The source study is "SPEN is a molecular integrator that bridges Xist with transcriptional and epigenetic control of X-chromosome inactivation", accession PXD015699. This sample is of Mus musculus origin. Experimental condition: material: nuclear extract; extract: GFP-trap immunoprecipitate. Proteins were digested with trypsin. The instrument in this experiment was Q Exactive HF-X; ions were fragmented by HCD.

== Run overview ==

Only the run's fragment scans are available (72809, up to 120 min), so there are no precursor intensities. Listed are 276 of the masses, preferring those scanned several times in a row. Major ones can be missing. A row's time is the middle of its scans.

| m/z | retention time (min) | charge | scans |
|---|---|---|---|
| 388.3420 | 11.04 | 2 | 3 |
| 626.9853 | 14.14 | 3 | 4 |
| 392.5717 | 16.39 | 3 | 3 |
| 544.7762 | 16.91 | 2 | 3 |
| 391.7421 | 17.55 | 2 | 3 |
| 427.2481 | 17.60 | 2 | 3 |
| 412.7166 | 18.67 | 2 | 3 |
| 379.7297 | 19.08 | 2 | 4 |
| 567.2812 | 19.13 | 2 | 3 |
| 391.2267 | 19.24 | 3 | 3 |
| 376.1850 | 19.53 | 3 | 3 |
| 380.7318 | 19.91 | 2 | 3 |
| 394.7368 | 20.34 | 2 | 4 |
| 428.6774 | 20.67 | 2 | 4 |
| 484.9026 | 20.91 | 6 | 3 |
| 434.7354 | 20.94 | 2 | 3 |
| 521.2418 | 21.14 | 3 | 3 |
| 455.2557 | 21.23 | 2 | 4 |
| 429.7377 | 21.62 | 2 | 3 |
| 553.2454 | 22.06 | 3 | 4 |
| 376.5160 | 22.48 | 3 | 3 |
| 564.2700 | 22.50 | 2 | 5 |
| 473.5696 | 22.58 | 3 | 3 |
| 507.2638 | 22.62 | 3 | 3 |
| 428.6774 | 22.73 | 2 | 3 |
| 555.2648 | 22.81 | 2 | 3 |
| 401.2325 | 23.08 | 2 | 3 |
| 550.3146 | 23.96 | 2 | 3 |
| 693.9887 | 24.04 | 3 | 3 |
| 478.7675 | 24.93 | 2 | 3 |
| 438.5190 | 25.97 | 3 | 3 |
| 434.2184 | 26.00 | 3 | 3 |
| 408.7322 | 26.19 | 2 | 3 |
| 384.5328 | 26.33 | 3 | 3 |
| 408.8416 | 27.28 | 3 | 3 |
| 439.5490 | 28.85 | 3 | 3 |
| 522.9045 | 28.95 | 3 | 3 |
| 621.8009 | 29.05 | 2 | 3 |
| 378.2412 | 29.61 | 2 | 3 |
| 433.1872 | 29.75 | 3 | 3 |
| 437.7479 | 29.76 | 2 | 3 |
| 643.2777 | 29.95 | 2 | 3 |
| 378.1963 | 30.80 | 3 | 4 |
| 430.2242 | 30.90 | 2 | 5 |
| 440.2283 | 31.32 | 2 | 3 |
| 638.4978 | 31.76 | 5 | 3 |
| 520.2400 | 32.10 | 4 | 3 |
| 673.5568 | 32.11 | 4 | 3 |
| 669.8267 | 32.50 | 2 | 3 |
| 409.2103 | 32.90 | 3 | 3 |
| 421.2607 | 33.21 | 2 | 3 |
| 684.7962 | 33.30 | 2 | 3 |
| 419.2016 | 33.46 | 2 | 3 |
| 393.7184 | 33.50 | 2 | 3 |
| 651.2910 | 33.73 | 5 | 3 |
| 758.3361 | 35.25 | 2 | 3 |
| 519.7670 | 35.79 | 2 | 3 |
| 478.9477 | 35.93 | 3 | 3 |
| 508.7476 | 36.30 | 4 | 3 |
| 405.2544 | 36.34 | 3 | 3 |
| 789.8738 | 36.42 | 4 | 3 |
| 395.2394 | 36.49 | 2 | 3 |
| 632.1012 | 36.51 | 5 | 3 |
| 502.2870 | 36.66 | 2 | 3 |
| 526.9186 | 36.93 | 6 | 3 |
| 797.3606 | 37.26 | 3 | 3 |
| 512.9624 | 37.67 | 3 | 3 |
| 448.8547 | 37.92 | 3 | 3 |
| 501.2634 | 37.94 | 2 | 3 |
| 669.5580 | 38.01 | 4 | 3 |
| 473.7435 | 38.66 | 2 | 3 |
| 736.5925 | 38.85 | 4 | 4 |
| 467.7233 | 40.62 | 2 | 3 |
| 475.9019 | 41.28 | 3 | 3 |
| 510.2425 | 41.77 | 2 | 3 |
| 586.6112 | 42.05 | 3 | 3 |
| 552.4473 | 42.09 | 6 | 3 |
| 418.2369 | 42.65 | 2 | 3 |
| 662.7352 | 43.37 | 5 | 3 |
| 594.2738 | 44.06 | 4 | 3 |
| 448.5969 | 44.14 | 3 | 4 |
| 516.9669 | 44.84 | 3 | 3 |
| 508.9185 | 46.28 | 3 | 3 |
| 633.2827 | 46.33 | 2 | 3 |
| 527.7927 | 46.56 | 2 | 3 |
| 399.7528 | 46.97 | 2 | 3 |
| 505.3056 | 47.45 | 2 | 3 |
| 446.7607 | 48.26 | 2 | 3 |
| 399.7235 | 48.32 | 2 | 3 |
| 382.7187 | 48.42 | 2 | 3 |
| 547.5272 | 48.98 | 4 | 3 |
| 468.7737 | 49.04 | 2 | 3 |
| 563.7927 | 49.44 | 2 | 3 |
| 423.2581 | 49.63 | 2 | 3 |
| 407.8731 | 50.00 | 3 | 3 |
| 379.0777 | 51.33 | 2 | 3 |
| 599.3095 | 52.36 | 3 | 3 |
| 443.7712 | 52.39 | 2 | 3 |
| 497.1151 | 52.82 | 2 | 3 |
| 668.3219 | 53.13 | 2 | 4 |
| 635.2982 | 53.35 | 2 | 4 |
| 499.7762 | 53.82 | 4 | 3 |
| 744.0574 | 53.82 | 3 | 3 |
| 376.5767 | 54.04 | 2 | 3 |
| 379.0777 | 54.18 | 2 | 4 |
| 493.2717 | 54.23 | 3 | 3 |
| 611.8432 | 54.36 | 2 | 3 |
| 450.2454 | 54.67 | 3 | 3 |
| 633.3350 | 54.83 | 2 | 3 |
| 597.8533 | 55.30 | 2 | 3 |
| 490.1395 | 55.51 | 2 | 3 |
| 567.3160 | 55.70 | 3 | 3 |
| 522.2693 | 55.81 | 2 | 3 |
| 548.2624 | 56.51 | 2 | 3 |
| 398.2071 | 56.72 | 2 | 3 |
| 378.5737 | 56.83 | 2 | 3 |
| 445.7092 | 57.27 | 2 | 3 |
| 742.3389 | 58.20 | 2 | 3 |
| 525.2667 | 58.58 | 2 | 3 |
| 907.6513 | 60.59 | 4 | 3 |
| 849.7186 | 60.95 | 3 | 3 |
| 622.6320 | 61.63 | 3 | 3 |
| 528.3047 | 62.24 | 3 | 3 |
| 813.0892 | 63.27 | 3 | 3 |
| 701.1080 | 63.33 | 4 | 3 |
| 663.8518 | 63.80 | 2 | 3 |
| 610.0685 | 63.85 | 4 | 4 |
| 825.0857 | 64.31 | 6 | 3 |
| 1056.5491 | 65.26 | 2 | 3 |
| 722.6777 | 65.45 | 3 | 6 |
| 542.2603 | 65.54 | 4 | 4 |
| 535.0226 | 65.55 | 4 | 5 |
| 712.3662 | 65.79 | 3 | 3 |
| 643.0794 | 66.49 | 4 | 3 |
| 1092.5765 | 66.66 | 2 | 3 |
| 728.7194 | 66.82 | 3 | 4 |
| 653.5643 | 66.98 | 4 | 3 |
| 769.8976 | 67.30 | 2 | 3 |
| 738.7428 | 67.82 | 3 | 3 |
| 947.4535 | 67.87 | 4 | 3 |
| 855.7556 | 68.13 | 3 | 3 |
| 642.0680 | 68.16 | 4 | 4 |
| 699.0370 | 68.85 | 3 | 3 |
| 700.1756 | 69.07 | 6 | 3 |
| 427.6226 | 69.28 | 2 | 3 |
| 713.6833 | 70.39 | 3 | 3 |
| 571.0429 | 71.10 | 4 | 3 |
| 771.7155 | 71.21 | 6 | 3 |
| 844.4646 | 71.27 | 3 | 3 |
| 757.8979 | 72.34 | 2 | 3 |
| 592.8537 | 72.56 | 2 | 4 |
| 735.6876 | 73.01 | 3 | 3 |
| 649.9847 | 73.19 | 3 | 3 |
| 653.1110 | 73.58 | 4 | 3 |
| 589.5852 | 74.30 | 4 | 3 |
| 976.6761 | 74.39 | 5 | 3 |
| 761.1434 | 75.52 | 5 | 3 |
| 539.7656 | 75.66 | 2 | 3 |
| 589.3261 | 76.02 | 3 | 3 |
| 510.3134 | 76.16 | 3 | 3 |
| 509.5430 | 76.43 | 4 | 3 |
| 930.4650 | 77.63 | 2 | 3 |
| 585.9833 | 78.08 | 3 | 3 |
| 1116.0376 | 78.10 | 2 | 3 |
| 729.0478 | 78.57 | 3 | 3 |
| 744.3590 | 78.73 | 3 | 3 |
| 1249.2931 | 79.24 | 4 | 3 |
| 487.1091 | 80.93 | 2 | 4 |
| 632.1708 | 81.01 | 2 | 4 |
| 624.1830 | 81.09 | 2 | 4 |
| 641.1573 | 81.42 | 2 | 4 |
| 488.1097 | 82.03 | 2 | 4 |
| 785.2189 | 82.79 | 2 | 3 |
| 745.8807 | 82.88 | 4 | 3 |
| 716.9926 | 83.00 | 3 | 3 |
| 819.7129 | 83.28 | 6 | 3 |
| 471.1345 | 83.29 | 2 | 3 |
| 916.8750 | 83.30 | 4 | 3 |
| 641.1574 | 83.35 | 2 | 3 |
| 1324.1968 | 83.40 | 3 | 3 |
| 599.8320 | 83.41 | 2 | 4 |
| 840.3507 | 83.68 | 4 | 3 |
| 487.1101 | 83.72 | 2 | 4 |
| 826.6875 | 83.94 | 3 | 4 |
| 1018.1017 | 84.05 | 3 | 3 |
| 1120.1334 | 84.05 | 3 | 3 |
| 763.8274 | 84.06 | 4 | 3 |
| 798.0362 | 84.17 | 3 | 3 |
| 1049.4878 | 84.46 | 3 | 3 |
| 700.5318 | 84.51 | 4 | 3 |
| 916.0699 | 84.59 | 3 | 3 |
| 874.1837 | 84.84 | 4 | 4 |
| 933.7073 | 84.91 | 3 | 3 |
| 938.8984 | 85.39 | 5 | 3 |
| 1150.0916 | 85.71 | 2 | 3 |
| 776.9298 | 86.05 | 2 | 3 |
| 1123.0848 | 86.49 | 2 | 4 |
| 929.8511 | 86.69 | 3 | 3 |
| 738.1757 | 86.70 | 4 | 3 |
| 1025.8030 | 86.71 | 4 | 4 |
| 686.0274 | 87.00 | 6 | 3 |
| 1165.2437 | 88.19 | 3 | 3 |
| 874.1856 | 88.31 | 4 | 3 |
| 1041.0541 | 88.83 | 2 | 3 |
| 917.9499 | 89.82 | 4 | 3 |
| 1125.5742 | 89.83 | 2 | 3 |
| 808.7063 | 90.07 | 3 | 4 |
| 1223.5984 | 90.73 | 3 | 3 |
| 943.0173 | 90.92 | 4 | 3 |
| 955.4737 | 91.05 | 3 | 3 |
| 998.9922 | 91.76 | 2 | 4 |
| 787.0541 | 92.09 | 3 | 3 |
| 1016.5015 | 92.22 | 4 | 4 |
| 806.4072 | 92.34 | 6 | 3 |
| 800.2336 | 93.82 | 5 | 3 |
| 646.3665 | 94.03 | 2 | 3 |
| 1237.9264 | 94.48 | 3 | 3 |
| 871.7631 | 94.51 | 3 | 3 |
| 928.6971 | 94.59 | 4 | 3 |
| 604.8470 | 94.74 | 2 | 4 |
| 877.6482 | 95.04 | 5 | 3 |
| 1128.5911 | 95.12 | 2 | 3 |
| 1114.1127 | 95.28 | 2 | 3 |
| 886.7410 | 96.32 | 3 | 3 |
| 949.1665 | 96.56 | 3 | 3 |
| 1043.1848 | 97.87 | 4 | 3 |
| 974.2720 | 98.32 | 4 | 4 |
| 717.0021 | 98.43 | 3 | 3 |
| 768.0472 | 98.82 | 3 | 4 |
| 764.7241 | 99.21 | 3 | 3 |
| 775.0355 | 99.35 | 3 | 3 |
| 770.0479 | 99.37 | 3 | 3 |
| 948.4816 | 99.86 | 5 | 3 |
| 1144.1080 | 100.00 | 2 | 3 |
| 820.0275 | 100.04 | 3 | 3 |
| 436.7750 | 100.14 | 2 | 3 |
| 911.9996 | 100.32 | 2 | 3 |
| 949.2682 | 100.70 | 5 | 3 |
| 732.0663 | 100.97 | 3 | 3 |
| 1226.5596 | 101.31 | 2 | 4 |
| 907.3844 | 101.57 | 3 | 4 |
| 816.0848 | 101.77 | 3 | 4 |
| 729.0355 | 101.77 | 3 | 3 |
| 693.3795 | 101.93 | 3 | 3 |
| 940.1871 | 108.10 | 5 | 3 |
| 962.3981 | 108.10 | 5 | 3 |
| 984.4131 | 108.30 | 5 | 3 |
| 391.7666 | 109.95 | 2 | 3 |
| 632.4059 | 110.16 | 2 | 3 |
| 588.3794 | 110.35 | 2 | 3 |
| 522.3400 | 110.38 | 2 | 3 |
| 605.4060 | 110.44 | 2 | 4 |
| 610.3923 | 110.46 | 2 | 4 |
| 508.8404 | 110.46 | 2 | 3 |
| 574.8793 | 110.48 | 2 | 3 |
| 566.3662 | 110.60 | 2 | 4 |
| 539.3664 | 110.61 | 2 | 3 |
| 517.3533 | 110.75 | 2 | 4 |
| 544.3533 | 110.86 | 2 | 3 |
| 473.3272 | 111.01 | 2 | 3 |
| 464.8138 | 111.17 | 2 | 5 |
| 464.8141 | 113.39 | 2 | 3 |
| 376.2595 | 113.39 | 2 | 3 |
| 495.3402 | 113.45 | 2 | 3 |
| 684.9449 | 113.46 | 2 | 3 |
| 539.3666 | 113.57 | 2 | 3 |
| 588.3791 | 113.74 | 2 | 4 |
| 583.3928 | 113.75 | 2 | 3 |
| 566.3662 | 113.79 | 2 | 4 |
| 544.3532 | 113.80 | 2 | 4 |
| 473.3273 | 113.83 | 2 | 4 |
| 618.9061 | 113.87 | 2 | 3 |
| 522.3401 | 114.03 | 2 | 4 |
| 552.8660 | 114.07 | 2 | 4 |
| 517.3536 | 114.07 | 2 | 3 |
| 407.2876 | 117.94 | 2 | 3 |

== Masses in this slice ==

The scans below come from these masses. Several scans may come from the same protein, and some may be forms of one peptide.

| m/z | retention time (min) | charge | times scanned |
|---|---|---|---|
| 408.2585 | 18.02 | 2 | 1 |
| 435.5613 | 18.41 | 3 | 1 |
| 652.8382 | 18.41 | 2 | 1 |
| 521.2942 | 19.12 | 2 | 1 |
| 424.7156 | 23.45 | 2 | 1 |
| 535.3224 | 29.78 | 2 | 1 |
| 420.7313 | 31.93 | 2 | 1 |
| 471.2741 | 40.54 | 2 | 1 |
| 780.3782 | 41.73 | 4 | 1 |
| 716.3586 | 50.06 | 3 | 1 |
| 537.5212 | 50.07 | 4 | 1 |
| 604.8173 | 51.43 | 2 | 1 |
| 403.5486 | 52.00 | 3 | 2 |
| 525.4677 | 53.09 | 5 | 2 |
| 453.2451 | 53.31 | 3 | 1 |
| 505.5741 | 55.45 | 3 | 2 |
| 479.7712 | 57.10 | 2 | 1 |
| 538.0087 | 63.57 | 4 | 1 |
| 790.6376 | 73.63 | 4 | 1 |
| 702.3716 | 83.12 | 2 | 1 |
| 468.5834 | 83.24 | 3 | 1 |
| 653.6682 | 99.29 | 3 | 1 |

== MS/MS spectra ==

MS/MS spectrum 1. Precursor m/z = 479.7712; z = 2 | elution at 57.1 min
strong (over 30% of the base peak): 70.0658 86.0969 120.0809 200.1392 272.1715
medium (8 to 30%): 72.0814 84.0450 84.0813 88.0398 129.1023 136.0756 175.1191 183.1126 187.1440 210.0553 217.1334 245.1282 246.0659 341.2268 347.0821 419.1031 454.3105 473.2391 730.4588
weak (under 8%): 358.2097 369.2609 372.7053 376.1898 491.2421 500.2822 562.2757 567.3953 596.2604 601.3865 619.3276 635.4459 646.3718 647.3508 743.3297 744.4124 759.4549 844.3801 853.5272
Top hit: LTPFLDPR (almost certain)
From: Integrator complex subunit 13 (IntS13, Q8QZV7)
Fragment matches: 272.1715: y2, 86.0969: Imm-L/I, 120.0809: Imm-F, 70.0658: Imm-P, 187.1440: a2, 473.2391: int PFLD, 217.1334: int PF-CO, 245.1282: int PF, 175.1191: y1, 88.0398: Imm-D, 372.7053: y6²⁺, 647.3508: y5, 358.2097: int PFL, 500.2822: y4

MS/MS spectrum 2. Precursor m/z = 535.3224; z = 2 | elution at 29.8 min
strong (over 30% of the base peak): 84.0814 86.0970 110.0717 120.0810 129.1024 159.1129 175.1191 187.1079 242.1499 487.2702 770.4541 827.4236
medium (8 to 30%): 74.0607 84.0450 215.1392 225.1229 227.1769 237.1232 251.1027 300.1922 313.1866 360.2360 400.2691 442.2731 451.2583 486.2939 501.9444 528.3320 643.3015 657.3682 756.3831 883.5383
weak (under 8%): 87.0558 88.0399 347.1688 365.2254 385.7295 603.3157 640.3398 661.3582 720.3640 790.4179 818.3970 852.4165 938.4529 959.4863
Top hit: SVLLEQPRK (almost certain)
From: Integrator complex subunit 13 (IntS13, Q8QZV7)
Fragment matches: 86.0970: Imm-L/I, 159.1129: a2, 129.1024: y1-H2O, 187.1079: b2, 84.0814: Imm-K-NH3, 770.4541: y6, 883.5383: y7, 657.3682: y5, 84.0450: Imm-E-H2O, 442.2731: y7²⁺, 300.1922: b3, 528.3320: y4, 400.2691: y3, 227.1769: int LL, 385.7295: y6²⁺, 640.3398: y5-NH3

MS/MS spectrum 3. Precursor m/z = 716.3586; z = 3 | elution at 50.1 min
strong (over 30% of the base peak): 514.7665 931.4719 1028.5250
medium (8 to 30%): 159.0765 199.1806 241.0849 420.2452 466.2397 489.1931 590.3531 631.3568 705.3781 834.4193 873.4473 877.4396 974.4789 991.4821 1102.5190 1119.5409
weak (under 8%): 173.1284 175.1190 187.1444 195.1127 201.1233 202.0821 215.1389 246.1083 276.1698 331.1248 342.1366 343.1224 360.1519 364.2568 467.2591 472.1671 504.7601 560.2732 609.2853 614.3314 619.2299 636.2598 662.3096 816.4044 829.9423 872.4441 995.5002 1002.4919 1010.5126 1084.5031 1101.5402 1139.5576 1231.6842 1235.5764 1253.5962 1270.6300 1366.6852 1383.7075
Top hit: TGSNEFKLNQPPEDGISSVK (almost certain)
From: Mitotic checkpoint protein BUB3 (Bub3, Q9WVA3)
Fragment matches: 514.7665: y10²⁺, 1028.5250: y10, 931.4719: y9, 159.0765: b2, 1119.5409: b10, 590.3531: y6, 466.2397: y9²⁺, 705.3781: y7, 834.4193: y8, 991.4821: b9, 877.4396: b8, 420.2452: y4, 489.1931: b5, 1102.5190: b10-NH3, 246.1083: b3, 201.1233: int IS, 829.9423: y15²⁺, 816.4044: y8-H2O, 472.1671: b5-NH3, 1139.5576: y11-NH3, 560.2732: b10²⁺, 636.2598: b6, 1010.5126: y10-H2O, 342.1366: b4-H2O, 276.1698: int FK, 609.2853: int PPEDGI, 202.0821: int SN, 173.1284: int IS-CO, 1101.5402: b10-H2O, 195.1127: int PP, 619.2299: b6-NH3, 360.1519: b4, 1270.6300: y12, 343.1224: b4-NH3, 331.1248: int SNE, 1383.7075: y13, 1253.5962: y12-NH3, 1366.6852: y13-NH3

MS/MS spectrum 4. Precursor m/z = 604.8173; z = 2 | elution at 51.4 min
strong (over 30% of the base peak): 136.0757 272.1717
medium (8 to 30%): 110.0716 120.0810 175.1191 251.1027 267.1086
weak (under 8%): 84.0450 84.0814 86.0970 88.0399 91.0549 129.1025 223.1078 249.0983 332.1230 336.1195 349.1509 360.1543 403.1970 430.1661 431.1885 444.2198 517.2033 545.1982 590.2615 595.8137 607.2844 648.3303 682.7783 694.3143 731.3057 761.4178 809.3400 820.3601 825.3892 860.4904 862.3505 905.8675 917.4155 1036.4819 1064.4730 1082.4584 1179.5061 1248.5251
Top hit: QGYVLSSIEGR (highly likely)
From: Mitotic checkpoint protein BUB3 (Bub3, Q9WVA3)
Fragment matches: 136.0757: Imm-Y, 175.1191: y1, 86.0970: Imm-L/I, 648.3303: b6, 761.4178: y7, 595.8137: prec-H2O²⁺, 349.1509: b3, 860.4904: y8, 84.0450: Imm-E-H2O, 332.1230: b3-NH3, 431.1885: b4-NH3

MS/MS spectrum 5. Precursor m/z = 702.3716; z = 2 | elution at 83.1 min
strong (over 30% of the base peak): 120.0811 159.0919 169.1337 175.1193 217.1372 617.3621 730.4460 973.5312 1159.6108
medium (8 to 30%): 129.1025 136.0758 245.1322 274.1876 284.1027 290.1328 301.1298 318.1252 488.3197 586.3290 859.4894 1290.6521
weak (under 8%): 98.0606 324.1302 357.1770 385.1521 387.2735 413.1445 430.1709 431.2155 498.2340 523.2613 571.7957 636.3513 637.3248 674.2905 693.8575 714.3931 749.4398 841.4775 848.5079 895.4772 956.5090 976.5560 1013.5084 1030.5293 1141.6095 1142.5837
Top hit: IMWNELETLVR (almost certain)
From: Integrator complex subunit 13 (IntS13, Q8QZV7)
Fragment matches: 159.0919: Imm-W, 217.1372: a2, 1159.6108: y9, 973.5312: y8, 730.4460: y6, 617.3621: y5, 175.1193: y1, 859.4894: y7, 488.3197: y4, 245.1322: b2, 290.1328: int MW-CO, 301.1298: int WN, 274.1876: y2, 1290.6521: y10, 318.1252: int MW, 1142.5837: y9-NH3, 430.1709: int WNE, 571.7957: y9-NH3²⁺, 387.2735: y3, 956.5090: y8-NH3, 693.8575: prec-NH3²⁺, 841.4775: y7-H2O, 431.2155: b3, 357.1770: int NEL, 674.2905: b5, 1141.6095: y9-H2O

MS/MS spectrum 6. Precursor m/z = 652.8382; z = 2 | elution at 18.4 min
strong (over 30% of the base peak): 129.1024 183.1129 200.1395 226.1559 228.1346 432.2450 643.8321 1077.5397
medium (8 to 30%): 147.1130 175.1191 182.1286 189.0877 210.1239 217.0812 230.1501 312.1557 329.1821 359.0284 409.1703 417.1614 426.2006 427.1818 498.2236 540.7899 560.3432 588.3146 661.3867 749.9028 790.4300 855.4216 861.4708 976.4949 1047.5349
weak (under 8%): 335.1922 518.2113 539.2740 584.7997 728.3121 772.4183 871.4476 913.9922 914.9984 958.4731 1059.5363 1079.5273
Top hit: QVTDAETKPKST (almost certain)
From: Mitotic checkpoint protein BUB3 (Bub3, Q9WVA3)
Fragment matches: 200.1395: a2, 432.2450: y4, 1077.5397: y10, 643.8321: prec-H2O²⁺, 228.1346: b2, 226.1559: int KP, 427.1818: b4-NH3, 861.4708: y8, 210.1239: b2-H2O, 661.3867: y6, 230.1501: int TK, 976.4949: y9, 189.0877: y2-H2O, 790.4300: y7, 217.0812: int TD, 560.3432: y5, 426.2006: b4-H2O, 498.2236: b5-NH3, 540.7899: b10-H2O²⁺, 312.1557: b3-NH3, 417.1614: int TDAE, 855.4216: b8-H2O, 329.1821: b3, 539.2740: y10²⁺, 584.7997: b11-NH3²⁺, 335.1922: y3, 772.4183: y7-H2O, 1059.5363: y10-H2O, 728.3121: b7-NH3

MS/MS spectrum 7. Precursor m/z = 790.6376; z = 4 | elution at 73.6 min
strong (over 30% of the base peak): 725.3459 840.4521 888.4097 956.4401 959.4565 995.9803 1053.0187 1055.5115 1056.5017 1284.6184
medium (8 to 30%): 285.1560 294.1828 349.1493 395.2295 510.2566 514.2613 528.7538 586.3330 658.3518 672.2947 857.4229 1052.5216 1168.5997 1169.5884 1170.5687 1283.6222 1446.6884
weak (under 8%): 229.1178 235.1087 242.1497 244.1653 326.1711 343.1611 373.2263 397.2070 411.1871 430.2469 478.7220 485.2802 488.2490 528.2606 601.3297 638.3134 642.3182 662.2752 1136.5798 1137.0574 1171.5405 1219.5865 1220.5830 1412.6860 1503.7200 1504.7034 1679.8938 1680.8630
Top hit: LGNPSRSEDVLDYGPFKDIPAYSQDTFK (almost certain)
From: Dolichyl-diphosphooligosaccharide--protein glycosyltransferase subunit 1 (Rpn1, Q91YQ5)
Fragment matches: 1056.5017: y9, 995.9803: b18²⁺, 959.4565: y8, 888.4097: y7, 725.3459: y6, 956.4401: b9, 1284.6184: y11, 1053.0187: y18²⁺, 1055.5115: b10, 528.7538: y9²⁺, 1283.6222: b12, 1052.5216: b19²⁺, 857.4229: y15²⁺, 1169.5884: y10, 285.1560: b3, 1446.6884: b13, 1168.5997: b11, 395.2295: y3, 510.2566: y4, 672.2947: int PSRSED, 294.1828: y2, 1503.7200: b14, 528.2606: b10²⁺, 638.3134: y5, 478.7220: b9²⁺, 1136.5798: b21²⁺, 229.1178: int LD, 662.2752: int PAYSQD, 235.1087: int AY, 642.3182: b12²⁺, 488.2490: int PFKD, 326.1711: int DIP, 373.2263: int PFK, 397.2070: int DIPA, 430.2469: int GPFK

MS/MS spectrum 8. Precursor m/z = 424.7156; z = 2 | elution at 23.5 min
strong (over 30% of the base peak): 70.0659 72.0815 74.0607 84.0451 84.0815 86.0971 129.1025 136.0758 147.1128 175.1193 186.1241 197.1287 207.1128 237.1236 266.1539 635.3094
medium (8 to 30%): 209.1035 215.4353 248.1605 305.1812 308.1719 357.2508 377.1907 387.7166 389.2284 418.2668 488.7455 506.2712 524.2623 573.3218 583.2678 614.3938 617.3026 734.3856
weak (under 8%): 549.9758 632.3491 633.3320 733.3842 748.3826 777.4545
Top hit: NVESYTK(+8) (about even)
From: Dolichyl-diphosphooligosaccharide--protein glycosyltransferase subunit 1 (Rpn1, Q91YQ5), if the peptide is right
Fragment matches: 136.0758: Imm-Y, 186.1241: a2, 72.0815: Imm-V, 74.0607: Imm-T, 84.0451: Imm-E-H2O, 635.3094: y5, 506.2712: y4, 617.3026: y5-H2O, 734.3856: y6

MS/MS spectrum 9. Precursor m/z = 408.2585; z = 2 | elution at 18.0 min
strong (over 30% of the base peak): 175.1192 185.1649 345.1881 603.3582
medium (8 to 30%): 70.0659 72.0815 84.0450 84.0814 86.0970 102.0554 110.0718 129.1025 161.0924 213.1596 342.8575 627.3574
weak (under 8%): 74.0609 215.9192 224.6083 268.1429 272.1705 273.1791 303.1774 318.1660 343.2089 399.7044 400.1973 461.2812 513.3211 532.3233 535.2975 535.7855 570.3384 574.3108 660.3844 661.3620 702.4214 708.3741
Top hit: LVAATGKR (almost certain)
From: Peroxisomal 2,4-dienoyl-CoA reductase [(3E)-enoyl-CoA-producing] (Decr2, Q9WV68)
Fragment matches: 185.1649: a2, 175.1192: y1, 603.3582: y6, 86.0970: Imm-L/I, 84.0814: Imm-K-NH3, 213.1596: b2, 72.0815: Imm-V, 532.3233: y5, 343.2089: y3-NH3, 461.2812: y4, 74.0609: Imm-T, 702.4214: y7

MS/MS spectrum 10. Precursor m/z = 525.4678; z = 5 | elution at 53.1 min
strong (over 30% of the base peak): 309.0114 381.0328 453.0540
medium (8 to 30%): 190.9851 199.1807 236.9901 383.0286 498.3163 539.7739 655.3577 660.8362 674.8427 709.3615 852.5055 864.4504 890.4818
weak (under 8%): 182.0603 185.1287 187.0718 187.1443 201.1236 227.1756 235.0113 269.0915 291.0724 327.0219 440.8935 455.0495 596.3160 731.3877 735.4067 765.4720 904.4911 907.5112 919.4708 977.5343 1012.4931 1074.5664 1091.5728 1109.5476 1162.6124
Top hit: VPDRGGRPNEIEPPPPEMPPWQK (highly likely)
From: Protein FAM98B (Fam98b, Q80VD1) (or a close relative)
Fragment matches: 660.8362: b12²⁺, 655.3577: y5, 539.7739: b10²⁺, 709.3615: b13²⁺, 596.3160: b11²⁺, 1012.4931: y8, 440.8935: b12³⁺, 919.4708: b17²⁺, 1109.5476: y9

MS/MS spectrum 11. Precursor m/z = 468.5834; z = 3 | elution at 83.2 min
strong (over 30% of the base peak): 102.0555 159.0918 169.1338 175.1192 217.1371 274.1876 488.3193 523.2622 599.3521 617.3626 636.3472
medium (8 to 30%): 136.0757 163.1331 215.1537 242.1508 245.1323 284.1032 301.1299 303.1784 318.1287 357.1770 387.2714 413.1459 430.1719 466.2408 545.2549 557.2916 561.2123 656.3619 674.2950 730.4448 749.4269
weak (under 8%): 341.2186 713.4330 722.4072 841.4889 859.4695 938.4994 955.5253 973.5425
The same neutral mass as scan 5, at another charge and at about the same time. The peaks in common include that scan's b2, b5, y1, y2, y3, y4, y5 and y6.
Top hit: IMWNELETLVR (almost certain)
From: Integrator complex subunit 13 (IntS13, Q8QZV7)
Fragment matches: 617.3626: y5, 488.3193: y4, 175.1192: y1, 102.0555: Imm-E, 217.1371: a2, 159.0918: Imm-W, 274.1876: y2, 599.3521: y5-H2O, 387.2714: y3, 301.1299: int WN, 674.2950: b5, 430.1719: int WNE, 245.1323: b2, 357.1770: int NEL, 545.2549: b4, 561.2123: int MWNE, 318.1287: int MW, 730.4448: y6, 955.5253: y8-H2O

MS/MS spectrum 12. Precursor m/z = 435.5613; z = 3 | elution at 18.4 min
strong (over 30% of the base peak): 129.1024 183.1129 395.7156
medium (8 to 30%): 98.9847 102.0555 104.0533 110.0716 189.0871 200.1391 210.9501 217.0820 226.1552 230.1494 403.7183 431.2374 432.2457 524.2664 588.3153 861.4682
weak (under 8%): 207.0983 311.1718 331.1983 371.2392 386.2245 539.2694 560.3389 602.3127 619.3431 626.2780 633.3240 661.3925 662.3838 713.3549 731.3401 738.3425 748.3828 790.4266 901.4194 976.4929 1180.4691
Same neutral mass as scan 6, at another charge and at about the same time. Shared peaks include scan 6's y4, y5, y6, y7, y8, y9 and y10²⁺.
Top hit: QVTDAETKPKST (almost certain)
From: Mitotic checkpoint protein BUB3 (Bub3, Q9WVA3)
Fragment matches: 395.7156: y7²⁺, 432.2457: y4, 102.0555: y1-H2O, 189.0871: y2-H2O, 431.2374: y8²⁺, 200.1391: a2, 861.4682: y8, 661.3925: y6, 539.2694: y10²⁺, 207.0983: y2, 626.2780: b6-H2O, 311.1718: b3-H2O, 560.3389: y5, 331.1983: y6²⁺, 790.4266: y7, 976.4929: y9

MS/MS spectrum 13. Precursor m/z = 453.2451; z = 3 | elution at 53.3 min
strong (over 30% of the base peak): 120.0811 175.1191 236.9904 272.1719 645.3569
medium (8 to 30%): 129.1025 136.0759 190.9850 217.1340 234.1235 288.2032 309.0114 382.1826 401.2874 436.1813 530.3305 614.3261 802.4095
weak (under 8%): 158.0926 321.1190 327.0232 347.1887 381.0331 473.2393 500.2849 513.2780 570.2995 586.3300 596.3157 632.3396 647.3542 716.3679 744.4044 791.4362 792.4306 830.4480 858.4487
Relative to scan 1, this peptide measures about 399.19 Da heavier. Recurring here: that scan's y1, y2, y4 and y5.
Top hit: ENRLTPFLDPR (almost certain)
From: Integrator complex subunit 13 (IntS13, Q8QZV7)
Fragment matches: 272.1719: y2, 120.0811: Imm-F, 175.1191: y1, 614.3261: b5, 382.1826: b3-H2O, 158.0926: y1-NH3, 596.3157: b5-H2O, 473.2393: int PFLD, 744.4044: y6, 647.3542: y5, 347.1887: b6-H2O²⁺, 586.3300: a5, 500.2849: y4, 513.2780: b4, 858.4487: b7, 830.4480: a7

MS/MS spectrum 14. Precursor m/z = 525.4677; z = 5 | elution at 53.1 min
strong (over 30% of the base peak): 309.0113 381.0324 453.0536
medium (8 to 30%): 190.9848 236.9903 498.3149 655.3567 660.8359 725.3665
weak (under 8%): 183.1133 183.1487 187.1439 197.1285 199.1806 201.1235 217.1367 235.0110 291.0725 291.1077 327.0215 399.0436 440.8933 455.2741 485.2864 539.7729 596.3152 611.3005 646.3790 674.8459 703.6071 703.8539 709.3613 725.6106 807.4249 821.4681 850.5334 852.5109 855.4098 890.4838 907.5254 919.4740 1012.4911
The same precursor as scan 10 and at about the same time. Recurring here: scan 10's b10²⁺, b11²⁺, b12²⁺, b12³⁺, b13²⁺, y5 and y8.
Top hit: VPDRGGRPNEIEPPPPEMPPWQK (highly likely)
From: Protein FAM98B (Fam98b, Q80VD1) (or a close relative)
Fragment matches: 660.8359: b12²⁺, 655.3567: y5, 596.3152: b11²⁺, 539.7729: b10²⁺, 709.3613: b13²⁺, 440.8933: b12³⁺, 1012.4911: y8, 197.1285: b2

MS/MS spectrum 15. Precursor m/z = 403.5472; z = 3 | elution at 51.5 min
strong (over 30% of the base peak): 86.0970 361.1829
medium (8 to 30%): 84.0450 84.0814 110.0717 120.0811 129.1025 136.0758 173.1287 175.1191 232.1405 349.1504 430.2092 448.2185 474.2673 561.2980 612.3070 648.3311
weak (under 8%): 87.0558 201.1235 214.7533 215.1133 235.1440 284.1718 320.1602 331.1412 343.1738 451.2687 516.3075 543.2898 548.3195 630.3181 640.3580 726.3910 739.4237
The same neutral mass as scan 4, at another charge and at about the same time. Recurring here: scan 4's b3, b6 and y1.
Top hit: QGYVLSSIEGR (almost certain)
From: Mitotic checkpoint protein BUB3 (Bub3, Q9WVA3)
Fragment matches: 86.0970: Imm-L/I, 361.1829: y3, 232.1405: y2, 136.0758: Imm-Y, 175.1191: y1, 561.2980: b5, 349.1504: b3, 648.3311: b6, 474.2673: y4, 84.0450: Imm-E-H2O, 173.1287: int LS-CO, 448.2185: b4, 430.2092: b4-H2O, 201.1235: int LS, 331.1412: b3-H2O, 343.1738: y3-H2O, 320.1602: int GYV, 215.1133: y2-NH3, 630.3181: b6-H2O, 543.2898: b5-H2O

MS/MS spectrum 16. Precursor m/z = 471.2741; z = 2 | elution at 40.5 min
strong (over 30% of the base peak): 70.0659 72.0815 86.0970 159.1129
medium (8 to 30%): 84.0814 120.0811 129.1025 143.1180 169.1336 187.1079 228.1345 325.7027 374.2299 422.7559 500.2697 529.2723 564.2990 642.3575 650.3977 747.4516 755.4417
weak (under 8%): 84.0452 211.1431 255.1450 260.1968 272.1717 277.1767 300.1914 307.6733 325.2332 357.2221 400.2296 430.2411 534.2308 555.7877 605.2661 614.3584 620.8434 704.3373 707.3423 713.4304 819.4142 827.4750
Relative to scan 2, the neutral mass is about 128.10 Da lighter. The peaks in common include scan 2's b2 and b3. Shifted by that mass: that scan's y3 to 272.1717 (y2 here), y4 to 400.2296 (y3 here), y5 to 529.2723 (y4 here), y6 to 642.3575 (y5 here), y7 to 755.4417 (y6 here).
Top hit: SVLLEQPR (almost certain)
From: Integrator complex subunit 13 (IntS13, Q8QZV7)
Fragment matches: 86.0970: Imm-L/I, 70.0659: Imm-P, 159.1129: a2, 72.0815: Imm-V, 187.1079: b2, 755.4417: y6, 529.2723: y4, 642.3575: y5, 84.0452: Imm-E-H2O, 272.1717: y2, 255.1450: y2-NH3, 400.2296: y3, 300.1914: b3
Likely co-fragmented peptide: RFDDAVVQSDMK, 3+, precursor 470.89. Ions: 534.2308: b4, 605.2661: b5, 704.3373: b6, 707.3423: y6

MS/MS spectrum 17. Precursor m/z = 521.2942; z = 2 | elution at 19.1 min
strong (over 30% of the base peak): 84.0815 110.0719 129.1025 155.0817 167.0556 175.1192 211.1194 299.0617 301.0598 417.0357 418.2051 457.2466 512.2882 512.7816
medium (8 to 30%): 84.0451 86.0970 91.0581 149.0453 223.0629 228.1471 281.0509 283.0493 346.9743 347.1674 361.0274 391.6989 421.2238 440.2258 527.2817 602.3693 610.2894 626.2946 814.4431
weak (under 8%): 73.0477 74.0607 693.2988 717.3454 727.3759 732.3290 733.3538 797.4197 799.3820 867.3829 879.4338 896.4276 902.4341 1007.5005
Top hit: ARPDADRLK (highly likely)
From: Integrator complex subunit 13 (IntS13, Q8QZV7)
Fragment matches: 84.0815: Imm-K-NH3, 129.1025: y1-H2O, 211.1194: b2-NH3, 512.7816: prec-NH3²⁺, 512.2882: prec-H2O²⁺, 814.4431: y7, 228.1471: b2, 440.2258: b4, 602.3693: y5, 391.6989: b7²⁺, 86.0970: Imm-L/I, 626.2946: b6, 797.4197: y7-NH3

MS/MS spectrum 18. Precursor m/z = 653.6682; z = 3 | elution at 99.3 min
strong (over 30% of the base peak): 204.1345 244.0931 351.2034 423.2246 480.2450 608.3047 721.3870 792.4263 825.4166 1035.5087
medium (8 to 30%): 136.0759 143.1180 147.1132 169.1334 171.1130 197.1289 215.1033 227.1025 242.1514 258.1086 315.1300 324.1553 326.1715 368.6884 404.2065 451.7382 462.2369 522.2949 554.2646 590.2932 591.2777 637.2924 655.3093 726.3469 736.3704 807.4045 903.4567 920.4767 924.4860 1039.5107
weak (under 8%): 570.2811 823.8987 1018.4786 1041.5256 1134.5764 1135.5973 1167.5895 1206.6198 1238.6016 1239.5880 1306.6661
Top hit: VPPEVMTAVDQALQEFGK (almost certain)
From: Peroxisomal 2,4-dienoyl-CoA reductase [(3E)-enoyl-CoA-producing] (Decr2, Q9WV68)
Fragment matches: 825.4166: b8, 721.3870: y6, 792.4263: y7, 608.3047: y5, 351.2034: y3, 1035.5087: y9, 480.2450: y4, 423.2246: b4, 204.1345: y2, 244.0931: int DQ, 924.4860: b9, 591.2777: y5-NH3, 554.2646: int PPEVM, 736.3704: b7-H2O, 169.1334: a2, 903.4567: y8-NH3, 197.1289: b2, 324.1553: int PPE, 522.2949: b5, 147.1132: y1, 258.1086: int QE, 920.4767: y8, 462.2369: y4-H2O, 215.1033: int VD, 143.1180: int AV-CO, 326.1715: int PEV, 590.2932: y5-H2O, 227.1025: int PE, 1039.5107: b10, 315.1300: int DQA, 655.3093: int PPEVMT, 807.4045: b8-H2O, 451.7382: y8-H2O²⁺, 242.1514: int LQ, 171.1130: int AV, 1018.4786: y9-NH3, 1238.6016: b12, 1134.5764: y10, 1306.6661: y12

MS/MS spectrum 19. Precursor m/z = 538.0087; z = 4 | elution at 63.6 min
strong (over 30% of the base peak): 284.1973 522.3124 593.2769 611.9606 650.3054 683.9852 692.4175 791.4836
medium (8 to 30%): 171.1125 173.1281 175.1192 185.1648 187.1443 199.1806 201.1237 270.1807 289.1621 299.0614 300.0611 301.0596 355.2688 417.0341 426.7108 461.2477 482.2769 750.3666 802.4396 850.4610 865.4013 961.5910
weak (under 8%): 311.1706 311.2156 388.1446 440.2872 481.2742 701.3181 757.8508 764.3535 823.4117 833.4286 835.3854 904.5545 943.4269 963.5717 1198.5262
Top hit: VTDYRITDFGEFMRENR (almost certain)
From: Integrator complex subunit 13 (IntS13, Q8QZV7)
Fragment matches: 611.9606: y14³⁺, 683.9852: y16³⁺, 650.3054: y15³⁺, 593.2769: y9²⁺, 173.1281: a2, 175.1192: y1, 289.1621: y2, 201.1237: b2, 426.7108: y6²⁺, 701.3181: y11²⁺, 757.8508: y12²⁺, 835.3854: y6-NH3

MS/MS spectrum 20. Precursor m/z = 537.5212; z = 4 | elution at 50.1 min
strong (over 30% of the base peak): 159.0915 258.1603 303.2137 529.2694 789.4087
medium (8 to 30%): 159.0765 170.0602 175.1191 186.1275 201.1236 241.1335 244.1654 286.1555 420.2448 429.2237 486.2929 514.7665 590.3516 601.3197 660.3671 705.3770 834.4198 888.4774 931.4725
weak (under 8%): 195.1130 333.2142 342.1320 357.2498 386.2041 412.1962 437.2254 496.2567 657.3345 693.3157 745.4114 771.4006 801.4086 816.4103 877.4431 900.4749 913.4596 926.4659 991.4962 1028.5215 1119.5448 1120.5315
The same neutral mass as scan 3, at another charge and at about the same time. Recurring here: that scan's b10, y4, y6, y7, y8, y9, y10 and y10²⁺.
Top hit: TGSNEFKLNQPPEDGISSVK (almost certain)
From: Mitotic checkpoint protein BUB3 (Bub3, Q9WVA3)
Fragment matches: 258.1603: y5-H2O²⁺, 420.2448: y4, 705.3770: y7, 931.4725: y9, 590.3516: y6, 514.7665: y10²⁺, 834.4198: y8, 159.0765: b2, 816.4103: y8-H2O, 342.1320: int PED, 877.4431: b8, 657.3345: b12²⁺, 333.2142: y3, 913.4596: y9-H2O, 1028.5215: y10, 1119.5448: b10

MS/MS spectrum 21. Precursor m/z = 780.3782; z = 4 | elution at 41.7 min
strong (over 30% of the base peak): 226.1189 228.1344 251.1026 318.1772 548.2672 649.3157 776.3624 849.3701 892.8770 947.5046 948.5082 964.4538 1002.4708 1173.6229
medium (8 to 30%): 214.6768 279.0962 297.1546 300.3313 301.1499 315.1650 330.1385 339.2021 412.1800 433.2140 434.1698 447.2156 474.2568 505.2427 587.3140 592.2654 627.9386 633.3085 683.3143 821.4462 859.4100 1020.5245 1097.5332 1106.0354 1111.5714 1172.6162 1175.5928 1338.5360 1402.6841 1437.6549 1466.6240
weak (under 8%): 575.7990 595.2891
Top hit: LNSVNNRAELYQHLKEENGMETTENGK (highly likely)
From: a variant or close relative of Integrator complex subunit 13 (IntS13, Q8QZV7)
Fragment matches: 964.4538: y25³⁺, 649.3157: y6, 228.1344: b2, 1002.4708: y26³⁺, 318.1772: y3, 548.2672: y5, 1111.5714: b10, 447.2156: y4, 1466.6240: y13, 297.1546: b3-H2O, 1338.5360: y12, 315.1650: b3, 1437.6549: y25-NH3²⁺, 301.1499: y3-NH3, 1402.6841: b12

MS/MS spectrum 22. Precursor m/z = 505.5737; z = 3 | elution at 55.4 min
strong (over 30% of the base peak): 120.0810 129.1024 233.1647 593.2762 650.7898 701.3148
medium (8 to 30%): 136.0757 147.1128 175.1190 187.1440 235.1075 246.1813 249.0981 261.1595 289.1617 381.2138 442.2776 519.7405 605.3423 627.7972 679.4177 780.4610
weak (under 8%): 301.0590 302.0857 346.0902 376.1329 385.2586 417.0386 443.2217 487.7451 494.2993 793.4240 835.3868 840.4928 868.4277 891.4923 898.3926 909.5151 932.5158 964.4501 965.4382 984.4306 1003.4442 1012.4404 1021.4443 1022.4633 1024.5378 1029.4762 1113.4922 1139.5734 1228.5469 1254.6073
Relative to scan 19, the neutral mass is about 634.31 Da lighter. The peaks in common include that scan's y1, y2, y9²⁺ and y11²⁺.
Top hit: ITDFGEFMRENR (almost certain)
From: Integrator complex subunit 13 (IntS13, Q8QZV7)
Fragment matches: 120.0810: Imm-F, 701.3148: y11²⁺, 593.2762: y9²⁺, 650.7898: y10²⁺, 175.1190: y1, 187.1440: a2, 289.1617: y2, 519.7405: y8²⁺, 835.3868: y6-NH3, 1021.4443: y8-NH3

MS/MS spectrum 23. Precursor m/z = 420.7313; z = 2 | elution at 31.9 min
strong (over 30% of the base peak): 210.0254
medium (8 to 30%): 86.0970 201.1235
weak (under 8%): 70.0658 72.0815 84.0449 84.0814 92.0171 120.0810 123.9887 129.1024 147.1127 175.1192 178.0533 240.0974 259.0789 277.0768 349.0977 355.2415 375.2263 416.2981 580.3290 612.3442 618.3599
Top hit: none found

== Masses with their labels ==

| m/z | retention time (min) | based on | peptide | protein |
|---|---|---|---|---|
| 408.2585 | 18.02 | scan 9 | LVAATGKR | Decr2 |
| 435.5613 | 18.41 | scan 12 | QVTDAETKPKST | Bub3 |
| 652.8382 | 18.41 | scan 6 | QVTDAETKPKST | Bub3 |
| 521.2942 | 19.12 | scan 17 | ARPDADRLK | IntS13 |
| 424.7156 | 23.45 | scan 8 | NVESYTK(+8) (uncertain) | Rpn1, if the peptide is right |
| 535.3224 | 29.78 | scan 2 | SVLLEQPRK | IntS13 |
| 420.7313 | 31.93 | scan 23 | unlabelled | - |
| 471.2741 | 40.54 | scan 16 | SVLLEQPR | IntS13 |
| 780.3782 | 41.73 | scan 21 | LNSVNNRAELYQHLKEENGMETTENGK | a variant or close relative of IntS13 |
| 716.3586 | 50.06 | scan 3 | TGSNEFKLNQPPEDGISSVK | Bub3 |
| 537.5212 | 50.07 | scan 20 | TGSNEFKLNQPPEDGISSVK | Bub3 |
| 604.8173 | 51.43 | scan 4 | QGYVLSSIEGR | Bub3 |
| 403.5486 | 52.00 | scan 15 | QGYVLSSIEGR | Bub3 |
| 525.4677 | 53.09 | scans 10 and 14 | VPDRGGRPNEIEPPPPEMPPWQK | Fam98b (or a close relative) |
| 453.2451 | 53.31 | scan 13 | ENRLTPFLDPR | IntS13 |
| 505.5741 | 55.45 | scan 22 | ITDFGEFMRENR | IntS13 |
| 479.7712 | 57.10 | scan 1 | LTPFLDPR | IntS13 |
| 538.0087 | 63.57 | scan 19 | VTDYRITDFGEFMRENR | IntS13 |
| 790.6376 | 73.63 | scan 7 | LGNPSRSEDVLDYGPFKDIPAYSQDTFK | Rpn1 |
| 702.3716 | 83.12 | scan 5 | IMWNELETLVR | IntS13 |
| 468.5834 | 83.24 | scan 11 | IMWNELETLVR | IntS13 |
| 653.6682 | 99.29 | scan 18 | VPPEVMTAVDQALQEFGK | Decr2 |

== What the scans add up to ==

- Scans 1, 2, 5, 11, 13, 16, 17, 19, 21 and 22: 9 peptides of Integrator complex subunit 13 (IntS13, Q8QZV7) or of its close relatives.
- Scans 3, 4, 6, 12, 15 and 20: 3 peptides of Mitotic checkpoint protein BUB3 (Bub3, Q9WVA3). These scans cover residues 2-21, 192-202 and 315-326 of its 326 residues.
- Scans 9 and 18: 2 peptides of Peroxisomal 2,4-dienoyl-CoA reductase [(3E)-enoyl-CoA-producing] (Decr2, Q9WV68). These scans cover residues 72-79 and 89-106 of its 292 residues.